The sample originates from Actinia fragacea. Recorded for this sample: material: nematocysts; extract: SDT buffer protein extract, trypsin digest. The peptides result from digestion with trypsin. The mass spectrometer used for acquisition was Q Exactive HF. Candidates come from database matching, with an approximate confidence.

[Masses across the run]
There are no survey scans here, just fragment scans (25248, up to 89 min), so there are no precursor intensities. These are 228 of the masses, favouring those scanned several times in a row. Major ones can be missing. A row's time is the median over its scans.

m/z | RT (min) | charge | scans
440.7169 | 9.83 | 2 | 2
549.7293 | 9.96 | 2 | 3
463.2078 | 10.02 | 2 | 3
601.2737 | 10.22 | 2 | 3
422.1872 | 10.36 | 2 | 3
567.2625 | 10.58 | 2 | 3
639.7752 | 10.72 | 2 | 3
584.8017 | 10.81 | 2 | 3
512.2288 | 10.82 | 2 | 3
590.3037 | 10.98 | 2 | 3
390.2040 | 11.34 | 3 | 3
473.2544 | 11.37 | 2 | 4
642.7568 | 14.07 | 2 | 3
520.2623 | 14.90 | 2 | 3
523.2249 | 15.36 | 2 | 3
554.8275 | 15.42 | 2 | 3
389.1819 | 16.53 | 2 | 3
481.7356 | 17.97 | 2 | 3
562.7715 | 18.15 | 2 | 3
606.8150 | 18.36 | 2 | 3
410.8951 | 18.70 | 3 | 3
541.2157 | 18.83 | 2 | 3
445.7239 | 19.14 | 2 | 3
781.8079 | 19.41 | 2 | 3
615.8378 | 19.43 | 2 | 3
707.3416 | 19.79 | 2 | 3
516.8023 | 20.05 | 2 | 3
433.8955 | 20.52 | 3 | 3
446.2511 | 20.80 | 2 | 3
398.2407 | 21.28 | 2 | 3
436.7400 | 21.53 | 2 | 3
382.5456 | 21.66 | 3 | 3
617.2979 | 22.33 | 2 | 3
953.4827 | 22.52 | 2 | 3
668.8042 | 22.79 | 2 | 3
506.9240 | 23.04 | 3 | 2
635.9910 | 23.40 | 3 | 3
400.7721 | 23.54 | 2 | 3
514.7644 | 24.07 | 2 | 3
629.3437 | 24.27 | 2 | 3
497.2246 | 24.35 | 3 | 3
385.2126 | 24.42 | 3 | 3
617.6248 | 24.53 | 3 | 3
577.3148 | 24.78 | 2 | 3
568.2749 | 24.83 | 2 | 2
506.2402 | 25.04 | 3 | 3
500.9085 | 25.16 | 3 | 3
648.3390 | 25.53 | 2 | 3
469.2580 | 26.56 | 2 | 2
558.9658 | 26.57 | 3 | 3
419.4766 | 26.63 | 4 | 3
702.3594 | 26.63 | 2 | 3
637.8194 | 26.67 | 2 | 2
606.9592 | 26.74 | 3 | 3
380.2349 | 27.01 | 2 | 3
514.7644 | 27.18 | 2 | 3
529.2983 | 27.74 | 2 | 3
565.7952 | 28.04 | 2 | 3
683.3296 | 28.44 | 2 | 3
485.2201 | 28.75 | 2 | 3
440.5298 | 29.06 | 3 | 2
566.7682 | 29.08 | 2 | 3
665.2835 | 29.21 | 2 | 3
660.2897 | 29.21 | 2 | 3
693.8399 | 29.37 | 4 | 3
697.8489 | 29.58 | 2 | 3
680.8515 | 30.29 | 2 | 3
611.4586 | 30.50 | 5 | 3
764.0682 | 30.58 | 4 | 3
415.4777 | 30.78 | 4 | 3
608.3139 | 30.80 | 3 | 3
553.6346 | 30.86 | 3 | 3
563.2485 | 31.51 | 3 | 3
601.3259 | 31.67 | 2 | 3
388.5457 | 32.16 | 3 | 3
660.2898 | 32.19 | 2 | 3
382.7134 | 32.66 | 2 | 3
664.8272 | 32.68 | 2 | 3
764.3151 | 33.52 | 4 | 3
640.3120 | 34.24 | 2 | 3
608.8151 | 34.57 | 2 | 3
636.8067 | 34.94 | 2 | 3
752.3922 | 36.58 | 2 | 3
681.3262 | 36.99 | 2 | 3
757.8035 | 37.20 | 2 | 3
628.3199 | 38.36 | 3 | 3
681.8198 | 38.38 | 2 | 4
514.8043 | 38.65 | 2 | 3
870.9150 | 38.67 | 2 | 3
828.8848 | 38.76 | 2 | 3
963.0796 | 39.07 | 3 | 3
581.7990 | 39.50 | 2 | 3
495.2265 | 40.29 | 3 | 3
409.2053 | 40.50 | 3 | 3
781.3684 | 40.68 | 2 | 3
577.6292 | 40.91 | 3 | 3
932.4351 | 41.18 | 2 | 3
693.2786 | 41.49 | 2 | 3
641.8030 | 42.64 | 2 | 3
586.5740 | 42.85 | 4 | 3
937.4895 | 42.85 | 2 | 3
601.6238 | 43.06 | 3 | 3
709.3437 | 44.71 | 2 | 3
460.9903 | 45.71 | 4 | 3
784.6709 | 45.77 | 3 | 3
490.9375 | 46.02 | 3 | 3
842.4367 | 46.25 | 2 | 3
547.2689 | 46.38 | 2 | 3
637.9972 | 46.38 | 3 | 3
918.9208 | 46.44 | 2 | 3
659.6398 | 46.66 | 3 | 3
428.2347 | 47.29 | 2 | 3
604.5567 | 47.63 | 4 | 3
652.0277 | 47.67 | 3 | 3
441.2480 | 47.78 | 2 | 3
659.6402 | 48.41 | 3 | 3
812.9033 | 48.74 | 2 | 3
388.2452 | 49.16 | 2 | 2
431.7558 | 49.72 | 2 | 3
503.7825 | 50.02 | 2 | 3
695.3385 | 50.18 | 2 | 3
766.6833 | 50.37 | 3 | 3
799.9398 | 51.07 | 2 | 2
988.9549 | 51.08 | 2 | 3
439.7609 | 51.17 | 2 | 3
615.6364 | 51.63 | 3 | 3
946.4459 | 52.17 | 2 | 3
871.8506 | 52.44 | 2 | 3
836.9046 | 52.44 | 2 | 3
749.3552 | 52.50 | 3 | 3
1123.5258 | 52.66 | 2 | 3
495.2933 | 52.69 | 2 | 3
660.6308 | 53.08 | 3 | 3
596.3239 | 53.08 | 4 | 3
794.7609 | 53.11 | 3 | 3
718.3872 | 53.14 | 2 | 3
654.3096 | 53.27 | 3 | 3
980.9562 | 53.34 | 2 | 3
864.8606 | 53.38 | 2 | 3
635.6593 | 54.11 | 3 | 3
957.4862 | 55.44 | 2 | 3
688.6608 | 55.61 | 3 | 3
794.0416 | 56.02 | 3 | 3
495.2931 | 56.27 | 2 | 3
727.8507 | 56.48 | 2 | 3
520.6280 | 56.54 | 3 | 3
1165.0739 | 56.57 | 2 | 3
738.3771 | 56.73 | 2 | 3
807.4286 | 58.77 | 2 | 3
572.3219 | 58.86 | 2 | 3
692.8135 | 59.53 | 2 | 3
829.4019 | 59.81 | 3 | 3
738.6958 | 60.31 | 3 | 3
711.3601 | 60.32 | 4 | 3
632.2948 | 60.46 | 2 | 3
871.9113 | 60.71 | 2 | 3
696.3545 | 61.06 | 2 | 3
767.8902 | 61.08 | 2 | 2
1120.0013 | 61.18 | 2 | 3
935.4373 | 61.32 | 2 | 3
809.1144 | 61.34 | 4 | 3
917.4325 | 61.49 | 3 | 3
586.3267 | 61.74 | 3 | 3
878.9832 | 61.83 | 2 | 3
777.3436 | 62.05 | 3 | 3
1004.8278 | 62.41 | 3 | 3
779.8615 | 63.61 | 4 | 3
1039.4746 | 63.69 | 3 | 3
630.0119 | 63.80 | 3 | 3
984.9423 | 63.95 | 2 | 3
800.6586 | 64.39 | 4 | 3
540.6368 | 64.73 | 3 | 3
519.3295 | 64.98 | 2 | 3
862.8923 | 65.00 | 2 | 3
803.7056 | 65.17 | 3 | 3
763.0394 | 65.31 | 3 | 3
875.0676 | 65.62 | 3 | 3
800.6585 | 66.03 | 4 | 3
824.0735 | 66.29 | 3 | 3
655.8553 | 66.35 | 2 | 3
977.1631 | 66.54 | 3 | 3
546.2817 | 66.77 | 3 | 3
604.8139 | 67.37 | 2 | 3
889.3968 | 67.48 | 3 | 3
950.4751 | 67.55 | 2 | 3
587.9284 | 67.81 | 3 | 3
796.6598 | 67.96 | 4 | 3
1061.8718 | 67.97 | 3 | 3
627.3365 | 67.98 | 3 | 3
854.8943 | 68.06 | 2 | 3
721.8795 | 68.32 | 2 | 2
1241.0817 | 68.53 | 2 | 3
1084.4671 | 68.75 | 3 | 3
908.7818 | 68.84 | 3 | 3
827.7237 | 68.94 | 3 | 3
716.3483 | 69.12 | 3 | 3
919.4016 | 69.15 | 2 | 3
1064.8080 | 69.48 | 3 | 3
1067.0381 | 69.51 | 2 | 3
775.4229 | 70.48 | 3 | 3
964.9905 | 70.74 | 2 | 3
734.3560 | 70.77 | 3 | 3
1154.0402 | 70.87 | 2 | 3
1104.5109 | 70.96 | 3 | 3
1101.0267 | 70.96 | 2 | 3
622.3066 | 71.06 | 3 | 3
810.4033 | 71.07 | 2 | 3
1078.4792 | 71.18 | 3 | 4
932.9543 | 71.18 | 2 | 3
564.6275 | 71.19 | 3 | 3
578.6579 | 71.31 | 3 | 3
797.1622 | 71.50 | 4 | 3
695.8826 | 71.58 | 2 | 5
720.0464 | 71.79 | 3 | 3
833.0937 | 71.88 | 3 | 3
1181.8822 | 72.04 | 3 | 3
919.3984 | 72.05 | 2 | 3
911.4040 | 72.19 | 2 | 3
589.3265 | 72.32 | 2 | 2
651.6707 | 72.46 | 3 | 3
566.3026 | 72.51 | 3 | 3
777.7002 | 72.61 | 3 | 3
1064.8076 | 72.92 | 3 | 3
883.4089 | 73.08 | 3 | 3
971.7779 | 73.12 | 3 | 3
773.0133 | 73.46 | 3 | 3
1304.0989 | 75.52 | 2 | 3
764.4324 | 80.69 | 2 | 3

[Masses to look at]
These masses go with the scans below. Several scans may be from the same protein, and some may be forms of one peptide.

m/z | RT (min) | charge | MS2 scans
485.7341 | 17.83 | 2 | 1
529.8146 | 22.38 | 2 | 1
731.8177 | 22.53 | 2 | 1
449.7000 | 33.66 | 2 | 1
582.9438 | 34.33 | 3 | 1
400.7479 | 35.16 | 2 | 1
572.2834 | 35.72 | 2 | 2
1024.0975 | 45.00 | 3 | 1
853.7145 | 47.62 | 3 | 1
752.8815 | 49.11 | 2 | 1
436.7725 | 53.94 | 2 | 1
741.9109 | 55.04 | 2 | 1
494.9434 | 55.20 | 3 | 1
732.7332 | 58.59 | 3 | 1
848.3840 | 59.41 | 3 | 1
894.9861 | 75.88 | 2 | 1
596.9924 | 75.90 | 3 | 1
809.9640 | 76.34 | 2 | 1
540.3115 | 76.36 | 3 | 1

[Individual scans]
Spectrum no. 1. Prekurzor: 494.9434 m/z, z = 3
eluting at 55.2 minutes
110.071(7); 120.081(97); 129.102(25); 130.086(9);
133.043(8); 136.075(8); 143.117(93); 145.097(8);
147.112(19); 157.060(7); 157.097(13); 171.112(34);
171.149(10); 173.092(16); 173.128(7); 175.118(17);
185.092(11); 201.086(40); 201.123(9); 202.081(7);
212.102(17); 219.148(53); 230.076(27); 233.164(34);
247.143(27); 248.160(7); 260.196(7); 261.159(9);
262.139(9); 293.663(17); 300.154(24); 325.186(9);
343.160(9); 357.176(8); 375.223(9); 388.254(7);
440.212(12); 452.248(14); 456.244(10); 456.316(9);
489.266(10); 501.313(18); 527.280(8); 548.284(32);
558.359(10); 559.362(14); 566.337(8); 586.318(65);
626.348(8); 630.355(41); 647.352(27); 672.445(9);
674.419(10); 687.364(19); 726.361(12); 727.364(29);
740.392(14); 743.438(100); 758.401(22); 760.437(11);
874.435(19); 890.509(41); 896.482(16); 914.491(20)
Fragment ions:
129.102 → y1-H2O
130.086 → y1-NH3
143.117 → a2
147.112 → y1
171.112 → b2
262.139 → y2
293.663 → y5++
300.154 → internal AEV
325.186 → internal PNI
375.223 → y3
440.212 → internal PNID
452.248 → b5-H2O
489.266 → y4
586.318 → y5
626.348 → b7
687.364 → y6
740.392 → y7-H2O
758.401 → y7
896.482 → y9-H2O
914.491 → y9
ID: GIAEVVGVATPNIDK
Chance of being right: 0.99
From: Tauropine dehydrogenase-like (LOC116298753, A0A6P8I762, Actinia tenebrosa)
Probable co-eluting peptide: DNLVEMLR [z=2] - y1 175.118, b2 230.076, b3 343.160, y4 548.284, y5 647.352, y6 760.437

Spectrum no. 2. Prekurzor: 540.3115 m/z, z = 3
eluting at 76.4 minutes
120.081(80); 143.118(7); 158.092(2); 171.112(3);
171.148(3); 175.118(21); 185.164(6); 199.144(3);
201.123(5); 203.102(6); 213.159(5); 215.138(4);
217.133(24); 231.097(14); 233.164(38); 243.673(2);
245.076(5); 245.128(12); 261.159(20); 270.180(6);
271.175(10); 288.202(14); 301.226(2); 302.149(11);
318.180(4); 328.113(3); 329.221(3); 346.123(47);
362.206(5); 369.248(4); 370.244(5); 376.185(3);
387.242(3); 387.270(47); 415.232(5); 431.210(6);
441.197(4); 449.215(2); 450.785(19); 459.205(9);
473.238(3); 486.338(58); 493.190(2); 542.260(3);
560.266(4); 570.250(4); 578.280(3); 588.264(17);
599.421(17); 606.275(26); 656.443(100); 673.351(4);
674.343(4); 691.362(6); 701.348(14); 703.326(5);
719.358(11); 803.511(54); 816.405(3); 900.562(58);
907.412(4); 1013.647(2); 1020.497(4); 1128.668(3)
Fragment ions:
120.081 → imm F
143.118 → internal GL-CO
158.092 → y1-NH3
171.112 → internal GL
171.148 → internal VV-CO
175.118 → y1
185.164 → internal LV-CO
199.144 → internal VV
203.102 → internal TE-CO
213.159 → internal LV
215.138 → internal LT
217.133 → internal PF-CO
231.097 → internal TE
233.164 → a2
243.673 → y4++
245.076 → internal ED
245.128 → internal PF
261.159 → b2
270.180 → internal GLV
271.175 → y2-NH3
288.202 → y2
302.149 → internal PFG
318.180 → internal FGL
328.113 → internal TED-H2O
346.123 → internal TED
362.206 → b3
369.248 → internal GLVV
370.244 → y3-NH3
387.270 → y3
415.232 → internal IPFG
450.785 → y8++
459.205 → internal LTED
473.238 → b4-H2O
486.338 → y4
578.280 → a5
588.264 → b5-H2O
599.421 → y5
606.275 → b5
656.443 → y6
691.362 → a6
701.348 → b6-H2O
719.358 → b6
803.511 → y7
816.405 → b7
900.562 → y8
1013.647 → y9
1020.497 → b9
1128.668 → y10
ID: FLTEDIPFGLVVIR
Chance of being right: 0.99
From: Tauropine dehydrogenase-like (LOC116298753, A0A6P8I762, Actinia tenebrosa)

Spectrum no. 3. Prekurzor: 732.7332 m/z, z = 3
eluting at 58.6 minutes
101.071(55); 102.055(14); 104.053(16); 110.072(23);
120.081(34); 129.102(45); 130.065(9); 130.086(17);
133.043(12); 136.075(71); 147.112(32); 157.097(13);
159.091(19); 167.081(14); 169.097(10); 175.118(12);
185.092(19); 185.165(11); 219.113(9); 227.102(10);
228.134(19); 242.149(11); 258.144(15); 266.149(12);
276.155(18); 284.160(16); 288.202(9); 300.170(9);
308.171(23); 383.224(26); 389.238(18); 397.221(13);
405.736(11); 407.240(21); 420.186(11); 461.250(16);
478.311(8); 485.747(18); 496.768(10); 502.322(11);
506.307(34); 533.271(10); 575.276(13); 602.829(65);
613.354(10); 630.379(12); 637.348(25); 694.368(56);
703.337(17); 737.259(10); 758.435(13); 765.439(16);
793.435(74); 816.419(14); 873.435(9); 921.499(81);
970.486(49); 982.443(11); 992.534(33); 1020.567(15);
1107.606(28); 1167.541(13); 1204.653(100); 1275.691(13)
Fragment ions:
101.071 → imm Q
102.055 → imm E
104.053 → imm M
110.072 → imm H
129.102 → y1-H2O
130.086 → y1-NH3
136.075 → imm Y
147.112 → y1
157.097 → internal GV
167.081 → internal PS-H2O
169.097 → internal AP
185.092 → internal PS
228.134 → internal VQ
242.149 → internal QI
258.144 → y2-H2O
266.149 → internal PSV-H2O
276.155 → y2
284.160 → internal PSV
308.171 → b3
389.238 → y3
397.221 → b8++
407.240 → b4
420.186 → internal YQQ
461.250 → b9++
478.311 → a5
496.768 → b10++
502.322 → y4
506.307 → b5
533.271 → internal YQQI
575.276 → internal PSVYQ
602.829 → y10++
613.354 → y5-NH3
630.379 → y5
637.348 → b6
694.368 → b7
703.337 → internal PSVYQQ
758.435 → y6
765.439 → a8
793.435 → b8
921.499 → b9
992.534 → b10
1020.567 → y8
1107.606 → y9
1204.653 → y10
1275.691 → b13
ID: LGHVVMGVQAPSVYQQIIEK
Chance of being right: 0.99
From: Eukaryotic translation initiation factor 3 subunit E (LOC116297784, A0A6P8I350, Actinia tenebrosa)

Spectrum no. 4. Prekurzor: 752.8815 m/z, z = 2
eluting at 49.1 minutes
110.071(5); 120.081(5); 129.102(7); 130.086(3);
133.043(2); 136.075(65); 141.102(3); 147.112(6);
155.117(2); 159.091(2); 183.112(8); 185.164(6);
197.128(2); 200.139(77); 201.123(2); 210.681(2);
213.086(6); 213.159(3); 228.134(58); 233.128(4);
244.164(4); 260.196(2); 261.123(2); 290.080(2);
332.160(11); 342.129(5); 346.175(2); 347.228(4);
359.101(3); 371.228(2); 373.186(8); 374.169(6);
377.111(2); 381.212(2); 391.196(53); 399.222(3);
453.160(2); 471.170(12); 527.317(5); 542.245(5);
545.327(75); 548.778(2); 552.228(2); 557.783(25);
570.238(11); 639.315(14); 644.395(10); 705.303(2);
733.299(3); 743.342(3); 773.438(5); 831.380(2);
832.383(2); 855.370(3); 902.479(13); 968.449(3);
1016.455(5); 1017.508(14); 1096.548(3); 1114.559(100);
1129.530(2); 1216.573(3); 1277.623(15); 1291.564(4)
Fragment ions:
129.102 → y1-H2O
130.086 → y1-NH3
136.075 → imm Y
147.112 → y1
183.112 → internal SL-H2O
197.128 → internal VP
200.139 → a2
201.123 → internal SL
213.086 → internal PD
228.134 → b2
233.128 → internal YP-CO
260.196 → y2
261.123 → internal YP
342.129 → internal PDE
347.228 → y3
373.186 → b3-H2O
374.169 → b3-NH3
391.196 → b3
399.222 → internal PTSL
471.170 → internal PDEE
527.317 → y5-H2O
545.327 → y5
548.778 → y10-H2O++
557.783 → y10++
570.238 → internal PDEEV
639.315 → y11++
644.395 → y6
773.438 → y7
902.479 → y8
1017.508 → y9
1096.548 → y10-H2O
1114.559 → y10
1277.623 → y11
ID: NLYPDEEVPTSLK
Chance of being right: 0.99
From: Eukaryotic translation initiation factor 3 subunit E (LOC116297784, A0A6P8I350, Actinia tenebrosa)

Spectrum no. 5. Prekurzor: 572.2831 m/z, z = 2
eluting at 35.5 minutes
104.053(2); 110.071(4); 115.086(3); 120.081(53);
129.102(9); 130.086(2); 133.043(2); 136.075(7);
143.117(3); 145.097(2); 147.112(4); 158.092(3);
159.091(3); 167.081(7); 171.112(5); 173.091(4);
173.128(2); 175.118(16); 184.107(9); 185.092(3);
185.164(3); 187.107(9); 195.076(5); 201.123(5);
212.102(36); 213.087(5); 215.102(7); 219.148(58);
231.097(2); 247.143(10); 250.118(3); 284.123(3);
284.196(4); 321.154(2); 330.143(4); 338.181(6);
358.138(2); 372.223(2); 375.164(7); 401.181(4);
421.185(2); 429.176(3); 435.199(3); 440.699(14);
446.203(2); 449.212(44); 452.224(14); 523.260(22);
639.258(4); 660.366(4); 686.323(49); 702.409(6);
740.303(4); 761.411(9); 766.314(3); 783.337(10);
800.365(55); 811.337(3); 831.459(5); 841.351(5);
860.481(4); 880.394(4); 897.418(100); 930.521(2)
Fragment ions:
120.081 → imm F
136.075 → imm Y
158.092 → y1-NH3
175.118 → y1
184.107 → internal PN-CO
212.102 → internal PN
219.148 → a2
247.143 → b2
321.154 → y2-NH3
338.181 → y2
375.164 → internal PNY
435.199 → y3-NH3
440.699 → y7-NH3++
446.203 → internal PNYA
449.212 → y7++
452.224 → y3
523.260 → y4
686.323 → y5
783.337 → y6-NH3
800.365 → y6
880.394 → y7-NH3
897.418 → y7
ID: FVPNYANYR
Chance of being right: 0.99
From: a variant or close relative of Tauropine dehydrogenase-like (LOC116298753, A0A6P8I762, Actinia tenebrosa)

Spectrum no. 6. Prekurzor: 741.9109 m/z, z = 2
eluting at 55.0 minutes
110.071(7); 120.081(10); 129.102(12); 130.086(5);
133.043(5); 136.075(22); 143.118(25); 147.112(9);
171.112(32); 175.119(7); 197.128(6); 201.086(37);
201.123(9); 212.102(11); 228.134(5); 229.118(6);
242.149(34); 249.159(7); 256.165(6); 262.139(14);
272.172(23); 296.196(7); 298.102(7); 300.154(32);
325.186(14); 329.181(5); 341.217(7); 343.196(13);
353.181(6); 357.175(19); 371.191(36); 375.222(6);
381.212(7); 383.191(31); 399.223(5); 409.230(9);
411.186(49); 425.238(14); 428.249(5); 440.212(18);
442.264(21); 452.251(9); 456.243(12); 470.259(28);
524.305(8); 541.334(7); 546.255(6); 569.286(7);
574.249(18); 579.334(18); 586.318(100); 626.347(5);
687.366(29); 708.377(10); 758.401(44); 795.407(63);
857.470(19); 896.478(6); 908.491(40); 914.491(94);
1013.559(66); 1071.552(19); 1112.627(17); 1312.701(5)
The same neutral mass as scan 1, in a different charge state and at about the same time. The peaks in common include scan 1's b7, y1, y2, y3, y5, y6, y7 and y9.
Fragment ions:
129.102 → y1-H2O
130.086 → y1-NH3
143.118 → a2
147.112 → y1
171.112 → b2
201.086 → internal AE
201.123 → internal EV-CO
212.102 → internal PN
228.134 → internal NI
229.118 → internal EV
242.149 → b3
256.165 → internal VVG
262.139 → y2
300.154 → internal AEV
325.186 → internal PNI
329.181 → internal GVAT
343.196 → a4
353.181 → b4-H2O
371.191 → b4
375.222 → y3
399.223 → internal AEVV
440.212 → internal PNID
442.264 → a5
452.251 → b5-H2O
470.259 → b5
569.286 → y5-NH3
586.318 → y5
626.347 → b7
687.366 → y6
758.401 → y7
857.470 → y8
896.478 → y9-H2O
914.491 → y9
1013.559 → y10
1112.627 → y11
1312.701 → y13
ID: GIAEVVGVATPNIDK
Chance of being right: 0.99
From: Tauropine dehydrogenase-like (LOC116298753, A0A6P8I762, Actinia tenebrosa)

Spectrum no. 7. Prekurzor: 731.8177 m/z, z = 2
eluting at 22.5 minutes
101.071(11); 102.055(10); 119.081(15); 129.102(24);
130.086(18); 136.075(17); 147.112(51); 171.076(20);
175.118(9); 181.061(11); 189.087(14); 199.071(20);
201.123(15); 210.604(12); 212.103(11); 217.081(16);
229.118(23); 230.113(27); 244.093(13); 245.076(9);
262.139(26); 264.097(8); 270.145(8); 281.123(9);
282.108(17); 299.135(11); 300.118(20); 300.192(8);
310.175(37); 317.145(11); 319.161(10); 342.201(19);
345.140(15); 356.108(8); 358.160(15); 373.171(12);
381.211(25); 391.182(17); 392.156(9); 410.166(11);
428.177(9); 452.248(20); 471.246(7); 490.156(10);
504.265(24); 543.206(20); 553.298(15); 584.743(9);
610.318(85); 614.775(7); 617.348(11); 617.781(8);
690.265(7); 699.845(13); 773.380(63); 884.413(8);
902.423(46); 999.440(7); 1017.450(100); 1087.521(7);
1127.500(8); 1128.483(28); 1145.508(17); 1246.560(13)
Fragment ions:
101.071 → imm Q
102.055 → a1
129.102 → y1-H2O
130.086 → y1-NH3
136.075 → imm Y
147.112 → y1
189.087 → a2
199.071 → b2-H2O
212.103 → internal TQ-H2O
217.081 → b2
230.113 → internal TQ
244.093 → internal QD
245.076 → internal DE
299.135 → internal STQ-H2O
300.118 → b3-H2O
310.175 → y2
317.145 → internal STQ
345.140 → internal TQD
381.211 → y3
428.177 → b4-H2O
452.248 → y4
543.206 → b5-H2O
553.298 → y5
610.318 → y6
614.775 → y11-H2O++
773.380 → y7
884.413 → y8-H2O
902.423 → y8
999.440 → y9-H2O
1017.450 → y9
1127.500 → y10-H2O
1128.483 → y10-NH3
1145.508 → y10
1246.560 → y11
ID: ESTQDEYGTAAYK
Chance of being right: 0.99
From: Gelsolin-like protein 1 (LOC116300247, A0A6P8IE69, Actinia tenebrosa)

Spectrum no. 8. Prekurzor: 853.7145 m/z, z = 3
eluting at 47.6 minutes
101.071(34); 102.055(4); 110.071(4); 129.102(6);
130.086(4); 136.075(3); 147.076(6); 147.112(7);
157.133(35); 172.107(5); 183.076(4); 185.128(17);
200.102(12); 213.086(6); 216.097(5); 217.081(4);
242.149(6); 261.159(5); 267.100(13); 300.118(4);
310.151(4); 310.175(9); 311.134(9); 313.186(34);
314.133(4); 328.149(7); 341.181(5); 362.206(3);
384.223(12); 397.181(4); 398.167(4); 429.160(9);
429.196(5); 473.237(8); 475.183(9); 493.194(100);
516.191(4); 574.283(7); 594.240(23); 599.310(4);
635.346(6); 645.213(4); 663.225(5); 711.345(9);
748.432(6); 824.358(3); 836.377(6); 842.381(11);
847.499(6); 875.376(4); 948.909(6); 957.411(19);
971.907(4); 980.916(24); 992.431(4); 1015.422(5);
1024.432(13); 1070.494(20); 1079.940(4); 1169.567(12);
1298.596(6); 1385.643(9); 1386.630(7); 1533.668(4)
Fragment ions:
101.071 → imm Q
102.055 → imm E
110.071 → imm H
129.102 → y1-H2O
130.086 → y1-NH3
136.075 → imm Y
147.076 → y2-NH3++
147.112 → y1
157.133 → a2
172.107 → internal QA-CO
185.128 → b2
200.102 → internal QA
213.086 → internal PD
216.097 → internal QS
217.081 → internal DT
242.149 → internal IQ
300.118 → internal SPD
310.175 → y2
313.186 → b3
314.133 → internal PDT
384.223 → b4
429.160 → internal PDTD
473.237 → y3
574.283 → y4
599.310 → b6
663.225 → internal PDTDM(ox)S
711.345 → y5
824.358 → y13++
842.381 → y6
957.411 → y7
971.907 → y16-H2O++
980.916 → y16++
992.431 → y17-CH4SO++
1015.422 → y17-H2O++
1024.432 → y17++
1070.494 → y8
1079.940 → y18-NH3++
1169.567 → y9
1298.596 → y10
1385.643 → y11
ID: AIQAQSPDTDM(ox)SEVIDMHTYYK
Chance of being right: 0.99
From: Tauropine dehydrogenase-like (LOC116298753, A0A6P8I762, Actinia tenebrosa)

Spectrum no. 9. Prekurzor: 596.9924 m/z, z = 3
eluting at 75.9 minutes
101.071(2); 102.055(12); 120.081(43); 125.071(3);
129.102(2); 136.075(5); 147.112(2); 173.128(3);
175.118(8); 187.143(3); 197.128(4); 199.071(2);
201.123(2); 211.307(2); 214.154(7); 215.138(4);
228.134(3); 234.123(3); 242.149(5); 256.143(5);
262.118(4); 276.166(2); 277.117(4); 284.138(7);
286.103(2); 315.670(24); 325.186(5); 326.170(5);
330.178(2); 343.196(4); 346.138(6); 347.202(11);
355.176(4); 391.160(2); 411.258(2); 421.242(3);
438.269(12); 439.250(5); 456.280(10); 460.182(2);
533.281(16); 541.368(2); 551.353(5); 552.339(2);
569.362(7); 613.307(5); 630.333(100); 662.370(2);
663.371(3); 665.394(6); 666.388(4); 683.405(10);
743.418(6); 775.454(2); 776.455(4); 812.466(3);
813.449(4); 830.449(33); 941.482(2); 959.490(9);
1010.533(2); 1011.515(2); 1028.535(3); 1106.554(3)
Fragment ions:
101.071 → a1
102.055 → imm E
120.081 → imm F
173.128 → internal SL-CO
175.118 → y1
187.143 → internal IT-CO
197.128 → internal IT-H2O
201.123 → internal SL
214.154 → a2
215.138 → internal IT
228.134 → internal IN
234.123 → internal NF-CO
242.149 → b2
256.143 → internal PW-CO
262.118 → internal NF
276.166 → y2
277.117 → internal FE
284.138 → internal PW
315.670 → y5++
325.186 → b3-H2O
326.170 → b3-NH3
330.178 → y3-NH3
343.196 → b3
347.202 → y3
355.176 → internal PWA
391.160 → internal NFE
438.269 → b4-H2O
439.250 → b4-NH3
456.280 → b4
533.281 → y4
541.368 → a5
551.353 → b5-H2O
552.339 → b5-NH3
569.362 → b5
613.307 → y5-NH3
630.333 → y5
665.394 → b6-H2O
683.405 → b6
743.418 → y6
812.466 → b7-H2O
813.449 → b7-NH3
830.449 → y7
941.482 → y8-H2O
959.490 → y8
1028.535 → b9-H2O
1106.554 → y9
ID: QITLINFESLPWATR
Chance of being right: 0.99
From: Tauropine dehydrogenase-like (LOC116298753, A0A6P8I762, Actinia tenebrosa)

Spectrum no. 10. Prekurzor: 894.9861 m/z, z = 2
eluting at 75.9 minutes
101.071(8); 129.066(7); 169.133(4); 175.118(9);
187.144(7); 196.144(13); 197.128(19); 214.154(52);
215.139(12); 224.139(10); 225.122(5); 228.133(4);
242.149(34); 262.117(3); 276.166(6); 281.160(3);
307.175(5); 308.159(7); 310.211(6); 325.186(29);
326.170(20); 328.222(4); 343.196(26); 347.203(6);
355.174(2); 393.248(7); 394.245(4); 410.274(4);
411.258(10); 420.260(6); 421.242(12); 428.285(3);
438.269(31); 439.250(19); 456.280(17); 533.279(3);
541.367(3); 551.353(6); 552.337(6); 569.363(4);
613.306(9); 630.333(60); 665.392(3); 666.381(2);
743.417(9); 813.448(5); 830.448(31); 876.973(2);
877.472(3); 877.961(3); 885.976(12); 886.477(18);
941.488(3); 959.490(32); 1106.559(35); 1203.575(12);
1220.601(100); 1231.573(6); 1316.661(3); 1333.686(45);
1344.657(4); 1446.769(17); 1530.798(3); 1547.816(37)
Same neutral mass as scan 9, in a different charge state and at about the same time. Shared peaks include scan 9's y2, y3, y4, y5, y6, y7, y8 and y9.
Fragment ions:
101.071 → a1
175.118 → y1
187.144 → internal IT-CO
197.128 → internal IT-H2O
214.154 → a2
215.139 → internal IT
224.139 → b2-H2O
225.122 → b2-NH3
228.133 → internal IN
242.149 → b2
262.117 → internal NF
276.166 → y2
310.211 → internal ITL-H2O
325.186 → b3-H2O
326.170 → b3-NH3
328.222 → internal ITL
343.196 → b3
347.203 → y3
355.174 → internal PWA
428.285 → a4
438.269 → b4-H2O
439.250 → b4-NH3
456.280 → b4
533.279 → y4
541.367 → a5
551.353 → b5-H2O
552.337 → b5-NH3
569.363 → b5
613.306 → y5-NH3
630.333 → y5
665.392 → b6-H2O
666.381 → b6-NH3
743.417 → y6
813.448 → b7-NH3
830.448 → y7
885.976 → p-H2O++
886.477 → p-NH3++
941.488 → y8-H2O
959.490 → y8
1106.559 → y9
1203.575 → y10-NH3
1220.601 → y10
1316.661 → y11-NH3
1333.686 → y11
1446.769 → y12
1530.798 → y13-NH3
1547.816 → y13
ID: QITLINFESLPWATR
Chance of being right: 0.99
From: Tauropine dehydrogenase-like (LOC116298753, A0A6P8I762, Actinia tenebrosa)

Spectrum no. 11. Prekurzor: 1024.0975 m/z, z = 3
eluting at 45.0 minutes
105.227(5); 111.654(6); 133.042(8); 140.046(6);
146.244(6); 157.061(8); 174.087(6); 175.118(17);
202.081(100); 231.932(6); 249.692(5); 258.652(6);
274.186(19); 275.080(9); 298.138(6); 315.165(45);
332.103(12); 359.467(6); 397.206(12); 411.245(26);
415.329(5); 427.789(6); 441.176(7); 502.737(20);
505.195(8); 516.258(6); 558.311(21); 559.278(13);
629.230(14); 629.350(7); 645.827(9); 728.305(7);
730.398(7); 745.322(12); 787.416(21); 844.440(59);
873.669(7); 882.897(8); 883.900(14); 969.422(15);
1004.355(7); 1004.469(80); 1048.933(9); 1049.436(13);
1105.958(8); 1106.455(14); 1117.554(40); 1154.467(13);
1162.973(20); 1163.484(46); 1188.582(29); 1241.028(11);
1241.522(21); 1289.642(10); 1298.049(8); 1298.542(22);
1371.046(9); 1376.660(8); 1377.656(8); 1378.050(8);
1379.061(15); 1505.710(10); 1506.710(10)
Fragment ions:
133.042 → imm C(cam)
174.087 → a2
175.118 → y1
202.081 → b2
274.186 → y2
275.080 → internal NC(cam)
298.138 → b3-NH3
315.165 → b3
332.103 → internal NC(cam)G
411.245 → y3
502.737 → y9++
558.311 → y4
559.278 → y10++
629.230 → b6-H2O
629.350 → y5
728.305 → b7-H2O
730.398 → y6
787.416 → y7
844.440 → y8
882.897 → y17++
1004.469 → y9
1048.933 → y20++
1049.436 → y20++ M+1
1105.958 → y21++
1106.455 → y21++ M+1
1117.554 → y10
1154.467 → y22-NH3++
1162.973 → y22++
1163.484 → y22++ M+1
1188.582 → y11
1241.028 → y24++
1241.522 → y24++ M+1
1289.642 → y12
1298.542 → y25++
1376.660 → y13
1377.656 → y13 M+1
1505.710 → y14
1506.710 → y14 M+1
ID: SNLC(cam)DGVNNC(cam)GDGSDESTALC(cam)GGTAFHVR
Chance of being right: 0.99
From: Scavenger receptor cysteine-rich domain superfamily protein-like isoform X2 (LOC116300023, A0A6P8IDV5, Actinia tenebrosa)

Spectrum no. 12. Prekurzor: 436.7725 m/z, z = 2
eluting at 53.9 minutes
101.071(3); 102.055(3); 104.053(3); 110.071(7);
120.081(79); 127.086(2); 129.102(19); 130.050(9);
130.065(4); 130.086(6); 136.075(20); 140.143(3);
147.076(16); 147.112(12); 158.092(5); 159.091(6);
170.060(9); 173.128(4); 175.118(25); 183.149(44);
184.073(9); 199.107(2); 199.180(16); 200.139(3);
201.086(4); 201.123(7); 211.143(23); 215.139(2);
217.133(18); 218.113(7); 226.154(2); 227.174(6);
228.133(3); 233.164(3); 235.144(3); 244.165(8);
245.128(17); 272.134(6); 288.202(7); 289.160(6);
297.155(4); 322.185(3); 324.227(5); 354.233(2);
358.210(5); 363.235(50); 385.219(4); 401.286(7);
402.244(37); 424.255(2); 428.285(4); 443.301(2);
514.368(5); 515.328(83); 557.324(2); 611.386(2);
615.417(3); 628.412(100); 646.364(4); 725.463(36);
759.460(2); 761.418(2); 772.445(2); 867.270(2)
Fragment ions:
120.081 → imm F
158.092 → y1-NH3
175.118 → y1
183.149 → internal PL-CO
199.180 → internal LL-CO
200.139 → internal LN-CO
211.143 → internal PL
217.133 → a2
227.174 → internal LL
228.133 → internal LN
245.128 → b2
272.134 → y2-NH3
289.160 → y2
324.227 → internal PLL
358.210 → b3
363.235 → y6++
385.219 → y3-NH3
402.244 → y3
515.328 → y4
611.386 → y5-NH3
628.412 → y5
725.463 → y6
ID: FPLLLNR
Chance of being right: 0.99
From: COMM domain-containing protein 10-like isoform X1 (LOC116300100, A0A6P8IDY7, Actinia tenebrosa)

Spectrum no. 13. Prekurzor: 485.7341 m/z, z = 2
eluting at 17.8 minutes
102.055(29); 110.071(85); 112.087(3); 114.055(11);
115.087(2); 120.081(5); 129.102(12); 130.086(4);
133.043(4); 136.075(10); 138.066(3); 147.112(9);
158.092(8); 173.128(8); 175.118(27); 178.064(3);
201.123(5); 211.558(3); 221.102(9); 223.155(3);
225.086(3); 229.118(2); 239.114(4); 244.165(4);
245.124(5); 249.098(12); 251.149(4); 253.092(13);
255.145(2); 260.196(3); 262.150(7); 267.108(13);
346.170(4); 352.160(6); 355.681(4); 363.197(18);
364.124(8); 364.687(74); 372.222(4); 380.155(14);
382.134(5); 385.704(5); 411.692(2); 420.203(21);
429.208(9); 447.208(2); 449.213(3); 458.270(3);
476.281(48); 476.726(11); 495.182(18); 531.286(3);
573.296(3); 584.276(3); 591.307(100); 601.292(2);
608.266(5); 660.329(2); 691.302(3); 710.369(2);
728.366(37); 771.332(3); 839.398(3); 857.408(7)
Fragment ions:
102.055 → imm E
110.071 → imm H
112.087 → imm R-NH3
114.055 → b1
158.092 → y1-NH3
175.118 → y1
201.123 → internal DL-CO
225.086 → b2-H2O
229.118 → internal DL
239.114 → internal EH-CO
245.124 → y2-NH3
249.098 → internal EH-H2O
253.092 → internal HD
262.150 → y2
267.108 → internal EH
346.170 → y3-NH3
352.160 → a3
355.681 → y6-H2O++
363.197 → y3
364.124 → internal EHD-H2O
364.687 → y6++
380.155 → b3
382.134 → internal EHD
420.203 → y7-H2O++
429.208 → y7++
458.270 → y4-H2O
476.281 → y4
476.726 → p-H2O++
495.182 → b4
573.296 → y5-H2O
591.307 → y5
608.266 → b5
691.302 → b6-H2O
728.366 → y6
839.398 → y7-H2O
857.408 → y7
ID: (ac)-AEHDLTSR
Chance of being right: 0.99
From: Eukaryotic translation initiation factor 3 subunit E (LOC116297784, A0A6P8I350, Actinia tenebrosa)

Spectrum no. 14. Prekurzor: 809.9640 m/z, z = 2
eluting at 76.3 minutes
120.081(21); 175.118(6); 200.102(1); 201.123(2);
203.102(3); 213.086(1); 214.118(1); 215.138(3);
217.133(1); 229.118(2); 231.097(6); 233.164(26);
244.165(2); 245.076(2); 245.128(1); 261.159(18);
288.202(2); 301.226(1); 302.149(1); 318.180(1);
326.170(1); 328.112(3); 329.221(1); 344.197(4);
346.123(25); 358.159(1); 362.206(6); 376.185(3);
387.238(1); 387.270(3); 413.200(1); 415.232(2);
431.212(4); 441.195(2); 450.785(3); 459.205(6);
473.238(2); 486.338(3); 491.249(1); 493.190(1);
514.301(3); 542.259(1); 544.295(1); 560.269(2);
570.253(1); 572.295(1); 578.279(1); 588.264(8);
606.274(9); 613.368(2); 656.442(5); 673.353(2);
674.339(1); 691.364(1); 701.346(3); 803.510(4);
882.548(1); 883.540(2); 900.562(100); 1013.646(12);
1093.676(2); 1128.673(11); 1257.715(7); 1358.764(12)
The same neutral mass as scan 2, at another charge and at about the same time. Recurring here: scan 2's y3, y4, y6, y7, y8, y8++, y9 and y10.
Fragment ions:
120.081 → imm F
175.118 → y1
201.123 → internal DI-CO
203.102 → internal TE-CO
213.086 → internal TE-H2O
215.138 → internal LT
217.133 → internal PF-CO
229.118 → internal DI
231.097 → internal TE
233.164 → a2
245.076 → internal ED
245.128 → internal PF
261.159 → b2
288.202 → y2
302.149 → internal PFG
318.180 → internal FGL
326.170 → internal DIP
328.112 → internal TED-H2O
344.197 → b3-H2O
346.123 → internal TED
358.159 → internal EDI
362.206 → b3
387.270 → y3
415.232 → internal IPFG
450.785 → y8++
459.205 → internal LTED
473.238 → b4-H2O
486.338 → y4
491.249 → b4
514.301 → internal PFGLV
578.279 → a5
588.264 → b5-H2O
606.274 → b5
613.368 → internal PFGLVV
656.442 → y6
701.346 → b6-H2O
803.510 → y7
883.540 → y8-NH3
900.562 → y8
1013.646 → y9
1128.673 → y10
1257.715 → y11
1358.764 → y12
ID: FLTEDIPFGLVVIR
Chance of being right: 0.99
From: Tauropine dehydrogenase-like (LOC116298753, A0A6P8I762, Actinia tenebrosa)

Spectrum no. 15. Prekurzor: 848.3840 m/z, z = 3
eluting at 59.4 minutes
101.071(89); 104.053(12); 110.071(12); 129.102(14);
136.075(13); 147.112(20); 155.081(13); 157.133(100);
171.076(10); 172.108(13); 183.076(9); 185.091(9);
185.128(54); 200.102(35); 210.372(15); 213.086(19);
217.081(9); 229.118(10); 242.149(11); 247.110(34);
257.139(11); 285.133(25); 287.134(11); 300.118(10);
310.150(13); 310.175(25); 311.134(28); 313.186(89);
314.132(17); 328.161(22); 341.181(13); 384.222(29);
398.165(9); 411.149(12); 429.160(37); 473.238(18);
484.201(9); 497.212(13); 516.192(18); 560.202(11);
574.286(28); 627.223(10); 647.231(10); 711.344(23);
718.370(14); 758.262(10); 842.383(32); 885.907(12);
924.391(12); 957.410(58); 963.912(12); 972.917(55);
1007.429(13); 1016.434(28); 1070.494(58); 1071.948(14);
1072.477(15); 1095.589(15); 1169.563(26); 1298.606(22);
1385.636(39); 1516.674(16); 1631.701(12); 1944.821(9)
Relative to scan 8, the neutral mass is about 15.99 Da lighter. Shared peaks include scan 8's y4, y5, y6, y7, y8, y9, y10 and y11. Shifted by that mass, divided by the ion's charge: that scan's y16++ to 972.917, y17++ to 1016.434.
Fragment ions:
101.071 → imm Q
104.053 → imm M
110.071 → imm H
129.102 → y1-H2O
136.075 → imm Y
147.112 → y1
157.133 → a2
172.108 → internal QA-CO
185.091 → internal SP
185.128 → b2
200.102 → internal QA
213.086 → internal PD
217.081 → internal DT
229.118 → internal EV
242.149 → internal IQ
287.134 → internal AQS
300.118 → internal SPD
310.175 → y2
313.186 → b3
314.132 → internal PDT
328.161 → internal QAQ
384.222 → b4
429.160 → internal PDTD
473.238 → y3
497.212 → internal IDMH
560.202 → internal PDTDM
574.286 → y4
647.231 → internal PDTDMS
711.344 → y5
842.383 → y6
924.391 → y15++
957.410 → y7
963.912 → y16-H2O++
972.917 → y16++
1007.429 → y17-H2O++
1016.434 → y17++
1070.494 → y8
1071.948 → y18-NH3++
1169.563 → y9
1298.606 → y10
1385.636 → y11
1516.674 → y12
1631.701 → y13
1944.821 → y16
ID: AIQAQSPDTDMSEVIDMHTYYK
Chance of being right: 0.99
From: Tauropine dehydrogenase-like (LOC116298753, A0A6P8I762, Actinia tenebrosa)

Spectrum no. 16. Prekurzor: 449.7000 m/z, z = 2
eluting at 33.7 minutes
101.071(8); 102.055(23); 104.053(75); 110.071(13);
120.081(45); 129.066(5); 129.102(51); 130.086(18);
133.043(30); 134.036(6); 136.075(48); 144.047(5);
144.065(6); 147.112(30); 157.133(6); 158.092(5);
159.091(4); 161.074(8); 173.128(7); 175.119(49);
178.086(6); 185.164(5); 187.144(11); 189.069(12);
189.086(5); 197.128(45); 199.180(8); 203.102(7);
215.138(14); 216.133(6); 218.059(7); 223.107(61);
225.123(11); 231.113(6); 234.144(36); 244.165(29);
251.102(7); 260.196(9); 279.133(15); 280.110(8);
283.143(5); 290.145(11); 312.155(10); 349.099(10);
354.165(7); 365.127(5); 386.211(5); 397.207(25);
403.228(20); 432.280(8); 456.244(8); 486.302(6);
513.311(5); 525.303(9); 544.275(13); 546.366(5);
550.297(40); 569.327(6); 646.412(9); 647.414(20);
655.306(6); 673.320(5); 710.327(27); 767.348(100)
Fragment ions:
104.053 → imm M
120.081 → imm F
133.043 → imm C(cam)
158.092 → y1-NH3
161.074 → a2
175.119 → y1
189.069 → b2
290.145 → y2
349.099 → b3
365.127 → internal GC(cam)F
403.228 → y3
550.297 → y4
710.327 → y5
767.348 → y6
ID: MGC(cam)FLDR
Chance of being right: 0.99
From: Eukaryotic translation initiation factor 3 subunit E (LOC116297784, A0A6P8I350, Actinia tenebrosa)

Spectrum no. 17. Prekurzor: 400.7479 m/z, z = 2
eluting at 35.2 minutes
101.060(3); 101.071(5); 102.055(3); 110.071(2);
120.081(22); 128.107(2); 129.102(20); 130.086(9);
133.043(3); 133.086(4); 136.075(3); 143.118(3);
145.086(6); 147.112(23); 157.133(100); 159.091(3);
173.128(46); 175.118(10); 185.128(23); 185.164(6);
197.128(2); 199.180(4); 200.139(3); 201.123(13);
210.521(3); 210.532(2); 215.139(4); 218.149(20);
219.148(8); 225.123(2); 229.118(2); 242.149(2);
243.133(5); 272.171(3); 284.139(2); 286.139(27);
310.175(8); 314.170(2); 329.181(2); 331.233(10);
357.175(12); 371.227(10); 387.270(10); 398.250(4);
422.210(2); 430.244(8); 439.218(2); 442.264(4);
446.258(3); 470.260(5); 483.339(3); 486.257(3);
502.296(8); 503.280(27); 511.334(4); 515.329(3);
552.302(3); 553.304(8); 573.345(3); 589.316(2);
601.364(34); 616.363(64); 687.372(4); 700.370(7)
Fragment ions:
129.102 → y1-H2O
130.086 → y1-NH3
147.112 → y1
157.133 → a2
185.128 → b2
200.139 → y2-H2O
201.123 → y2-NH3
218.149 → y2
229.118 → internal DI
286.139 → internal LGD
331.233 → y3
357.175 → internal GDIA
442.264 → a5
446.258 → y4
470.260 → b5
486.257 → y5-NH3
503.280 → y5
616.363 → y6
ID: AILGDIAK
Chance of being right: 0.98
From: Tauropine dehydrogenase-like (LOC116298753, A0A6P8I762, Actinia tenebrosa)

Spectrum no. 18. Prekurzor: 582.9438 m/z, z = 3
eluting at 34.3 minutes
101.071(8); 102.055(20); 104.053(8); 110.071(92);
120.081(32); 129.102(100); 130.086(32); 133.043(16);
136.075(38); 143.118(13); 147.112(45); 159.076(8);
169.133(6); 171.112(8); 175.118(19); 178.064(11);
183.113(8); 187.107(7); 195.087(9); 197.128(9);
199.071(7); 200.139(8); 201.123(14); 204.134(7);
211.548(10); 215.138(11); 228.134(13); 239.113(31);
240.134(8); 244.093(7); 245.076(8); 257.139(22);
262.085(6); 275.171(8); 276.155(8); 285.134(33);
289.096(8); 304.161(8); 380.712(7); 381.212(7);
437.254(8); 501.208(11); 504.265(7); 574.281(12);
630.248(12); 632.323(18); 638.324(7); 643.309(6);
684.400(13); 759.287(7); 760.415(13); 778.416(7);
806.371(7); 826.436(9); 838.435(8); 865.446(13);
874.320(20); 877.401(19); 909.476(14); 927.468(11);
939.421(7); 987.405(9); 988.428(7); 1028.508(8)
Fragment ions:
101.071 → imm Q
102.055 → imm E
110.071 → imm H
120.081 → imm F
129.102 → y1-H2O
130.086 → y1-NH3
147.112 → y1
257.139 → a2
276.155 → y2
285.134 → b2
380.712 → y6++
437.254 → y7++
501.208 → b4
504.265 → y4
630.248 → b5
632.323 → y5
759.287 → b6
760.415 → y6
874.320 → b7
987.405 → b8
ID: HFTDEEDLKQDLEK
Chance of being right: 0.99
From: 28 kDa heat- and acid-stable phosphoprotein-like (LOC116298913, A0A6P8I5Y7, Actinia tenebrosa)

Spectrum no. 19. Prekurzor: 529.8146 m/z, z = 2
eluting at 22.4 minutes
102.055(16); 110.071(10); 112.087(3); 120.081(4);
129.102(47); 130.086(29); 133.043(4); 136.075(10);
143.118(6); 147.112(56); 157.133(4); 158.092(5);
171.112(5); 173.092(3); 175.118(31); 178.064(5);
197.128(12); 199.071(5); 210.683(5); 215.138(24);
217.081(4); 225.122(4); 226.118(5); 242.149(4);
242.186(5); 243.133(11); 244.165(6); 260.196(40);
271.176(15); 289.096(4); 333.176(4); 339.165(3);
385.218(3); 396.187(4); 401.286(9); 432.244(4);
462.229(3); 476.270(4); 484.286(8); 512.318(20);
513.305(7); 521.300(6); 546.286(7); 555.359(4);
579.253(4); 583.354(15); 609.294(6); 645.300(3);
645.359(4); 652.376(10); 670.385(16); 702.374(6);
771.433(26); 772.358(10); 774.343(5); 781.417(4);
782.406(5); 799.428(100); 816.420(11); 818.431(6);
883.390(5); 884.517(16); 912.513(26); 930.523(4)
Fragment ions:
102.055 → imm E
112.087 → imm R-NH3
129.102 → y1-H2O
130.086 → y1-NH3
147.112 → y1
199.071 → internal SE-H2O
215.138 → internal EL-CO
217.081 → internal SE
225.122 → internal EL-H2O
242.186 → y2-H2O
243.133 → internal EL
260.196 → y2
385.218 → b3
476.270 → y4
484.286 → b4
521.300 → p-NH3++
555.359 → a5
583.354 → b5
652.376 → b6-H2O
670.385 → b6
771.433 → a7
781.417 → b7-H2O
782.406 → b7-NH3
799.428 → b7
884.517 → a8
912.513 → b8
ID: RVEVVSELK
Chance of being right: 0.99
From: Eukaryotic translation initiation factor 3 subunit E (LOC116297784, A0A6P8I350, Actinia tenebrosa)

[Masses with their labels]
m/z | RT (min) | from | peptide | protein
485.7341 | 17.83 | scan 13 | (ac)-AEHDLTSR | Eukaryotic translation initiation factor 3 subunit E (A0A6P8I350)
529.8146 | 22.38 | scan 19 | RVEVVSELK | Eukaryotic translation initiation factor 3 subunit E (A0A6P8I350)
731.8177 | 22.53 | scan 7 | ESTQDEYGTAAYK | Gelsolin-like protein 1 (A0A6P8IE69)
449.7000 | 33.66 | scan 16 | MGC(cam)FLDR | Eukaryotic translation initiation factor 3 subunit E (A0A6P8I350)
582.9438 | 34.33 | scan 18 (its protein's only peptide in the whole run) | HFTDEEDLKQDLEK | 28 kDa heat- and acid-stable phosphoprotein-like (A0A6P8I5Y7) (rests on one peptide)
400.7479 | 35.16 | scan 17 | AILGDIAK | Tauropine dehydrogenase-like (A0A6P8I762)
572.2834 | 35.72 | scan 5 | FVPNYANYR | a variant or close relative of Tauropine dehydrogenase-like (A0A6P8I762)
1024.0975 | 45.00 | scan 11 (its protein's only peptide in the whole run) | SNLC(cam)DGVNNC(cam)GDGSDESTALC(cam)GGTAFHVR | Scavenger receptor cysteine-rich domain superfamily protein-like isoform X2 (A0A6P8IDV5) (rests on one peptide)
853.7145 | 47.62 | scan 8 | AIQAQSPDTDM(ox)SEVIDMHTYYK | Tauropine dehydrogenase-like (A0A6P8I762)
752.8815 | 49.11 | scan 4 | NLYPDEEVPTSLK | Eukaryotic translation initiation factor 3 subunit E (A0A6P8I350)
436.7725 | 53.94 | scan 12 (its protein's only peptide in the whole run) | FPLLLNR | COMM domain-containing protein 10-like isoform X1 (A0A6P8IDY7) (rests on one peptide)
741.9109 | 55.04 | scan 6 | GIAEVVGVATPNIDK | Tauropine dehydrogenase-like (A0A6P8I762)
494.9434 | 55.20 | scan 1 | GIAEVVGVATPNIDK | Tauropine dehydrogenase-like (A0A6P8I762)
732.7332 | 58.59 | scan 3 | LGHVVMGVQAPSVYQQIIEK | Eukaryotic translation initiation factor 3 subunit E (A0A6P8I350)
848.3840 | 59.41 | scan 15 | AIQAQSPDTDMSEVIDMHTYYK | Tauropine dehydrogenase-like (A0A6P8I762)
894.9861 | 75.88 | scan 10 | QITLINFESLPWATR | Tauropine dehydrogenase-like (A0A6P8I762)
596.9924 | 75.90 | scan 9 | QITLINFESLPWATR | Tauropine dehydrogenase-like (A0A6P8I762)
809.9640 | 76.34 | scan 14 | FLTEDIPFGLVVIR | Tauropine dehydrogenase-like (A0A6P8I762)
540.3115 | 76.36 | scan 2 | FLTEDIPFGLVVIR | Tauropine dehydrogenase-like (A0A6P8I762)

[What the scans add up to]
- Scans 1, 2, 5, 6, 8, 9, 10, 14, 15 and 17: 6 peptides of Tauropine dehydrogenase-like (LOC116298753, A0A6P8I762, Actinia tenebrosa) or of its close relatives.
- Scans 3, 4, 13, 16 and 19: 5 peptides of Eukaryotic translation initiation factor 3 subunit E (LOC116297784, A0A6P8I350, Actinia tenebrosa). These scans cover residues 2-16, 60-72, 75-83 and 386-405 of its 446 residues.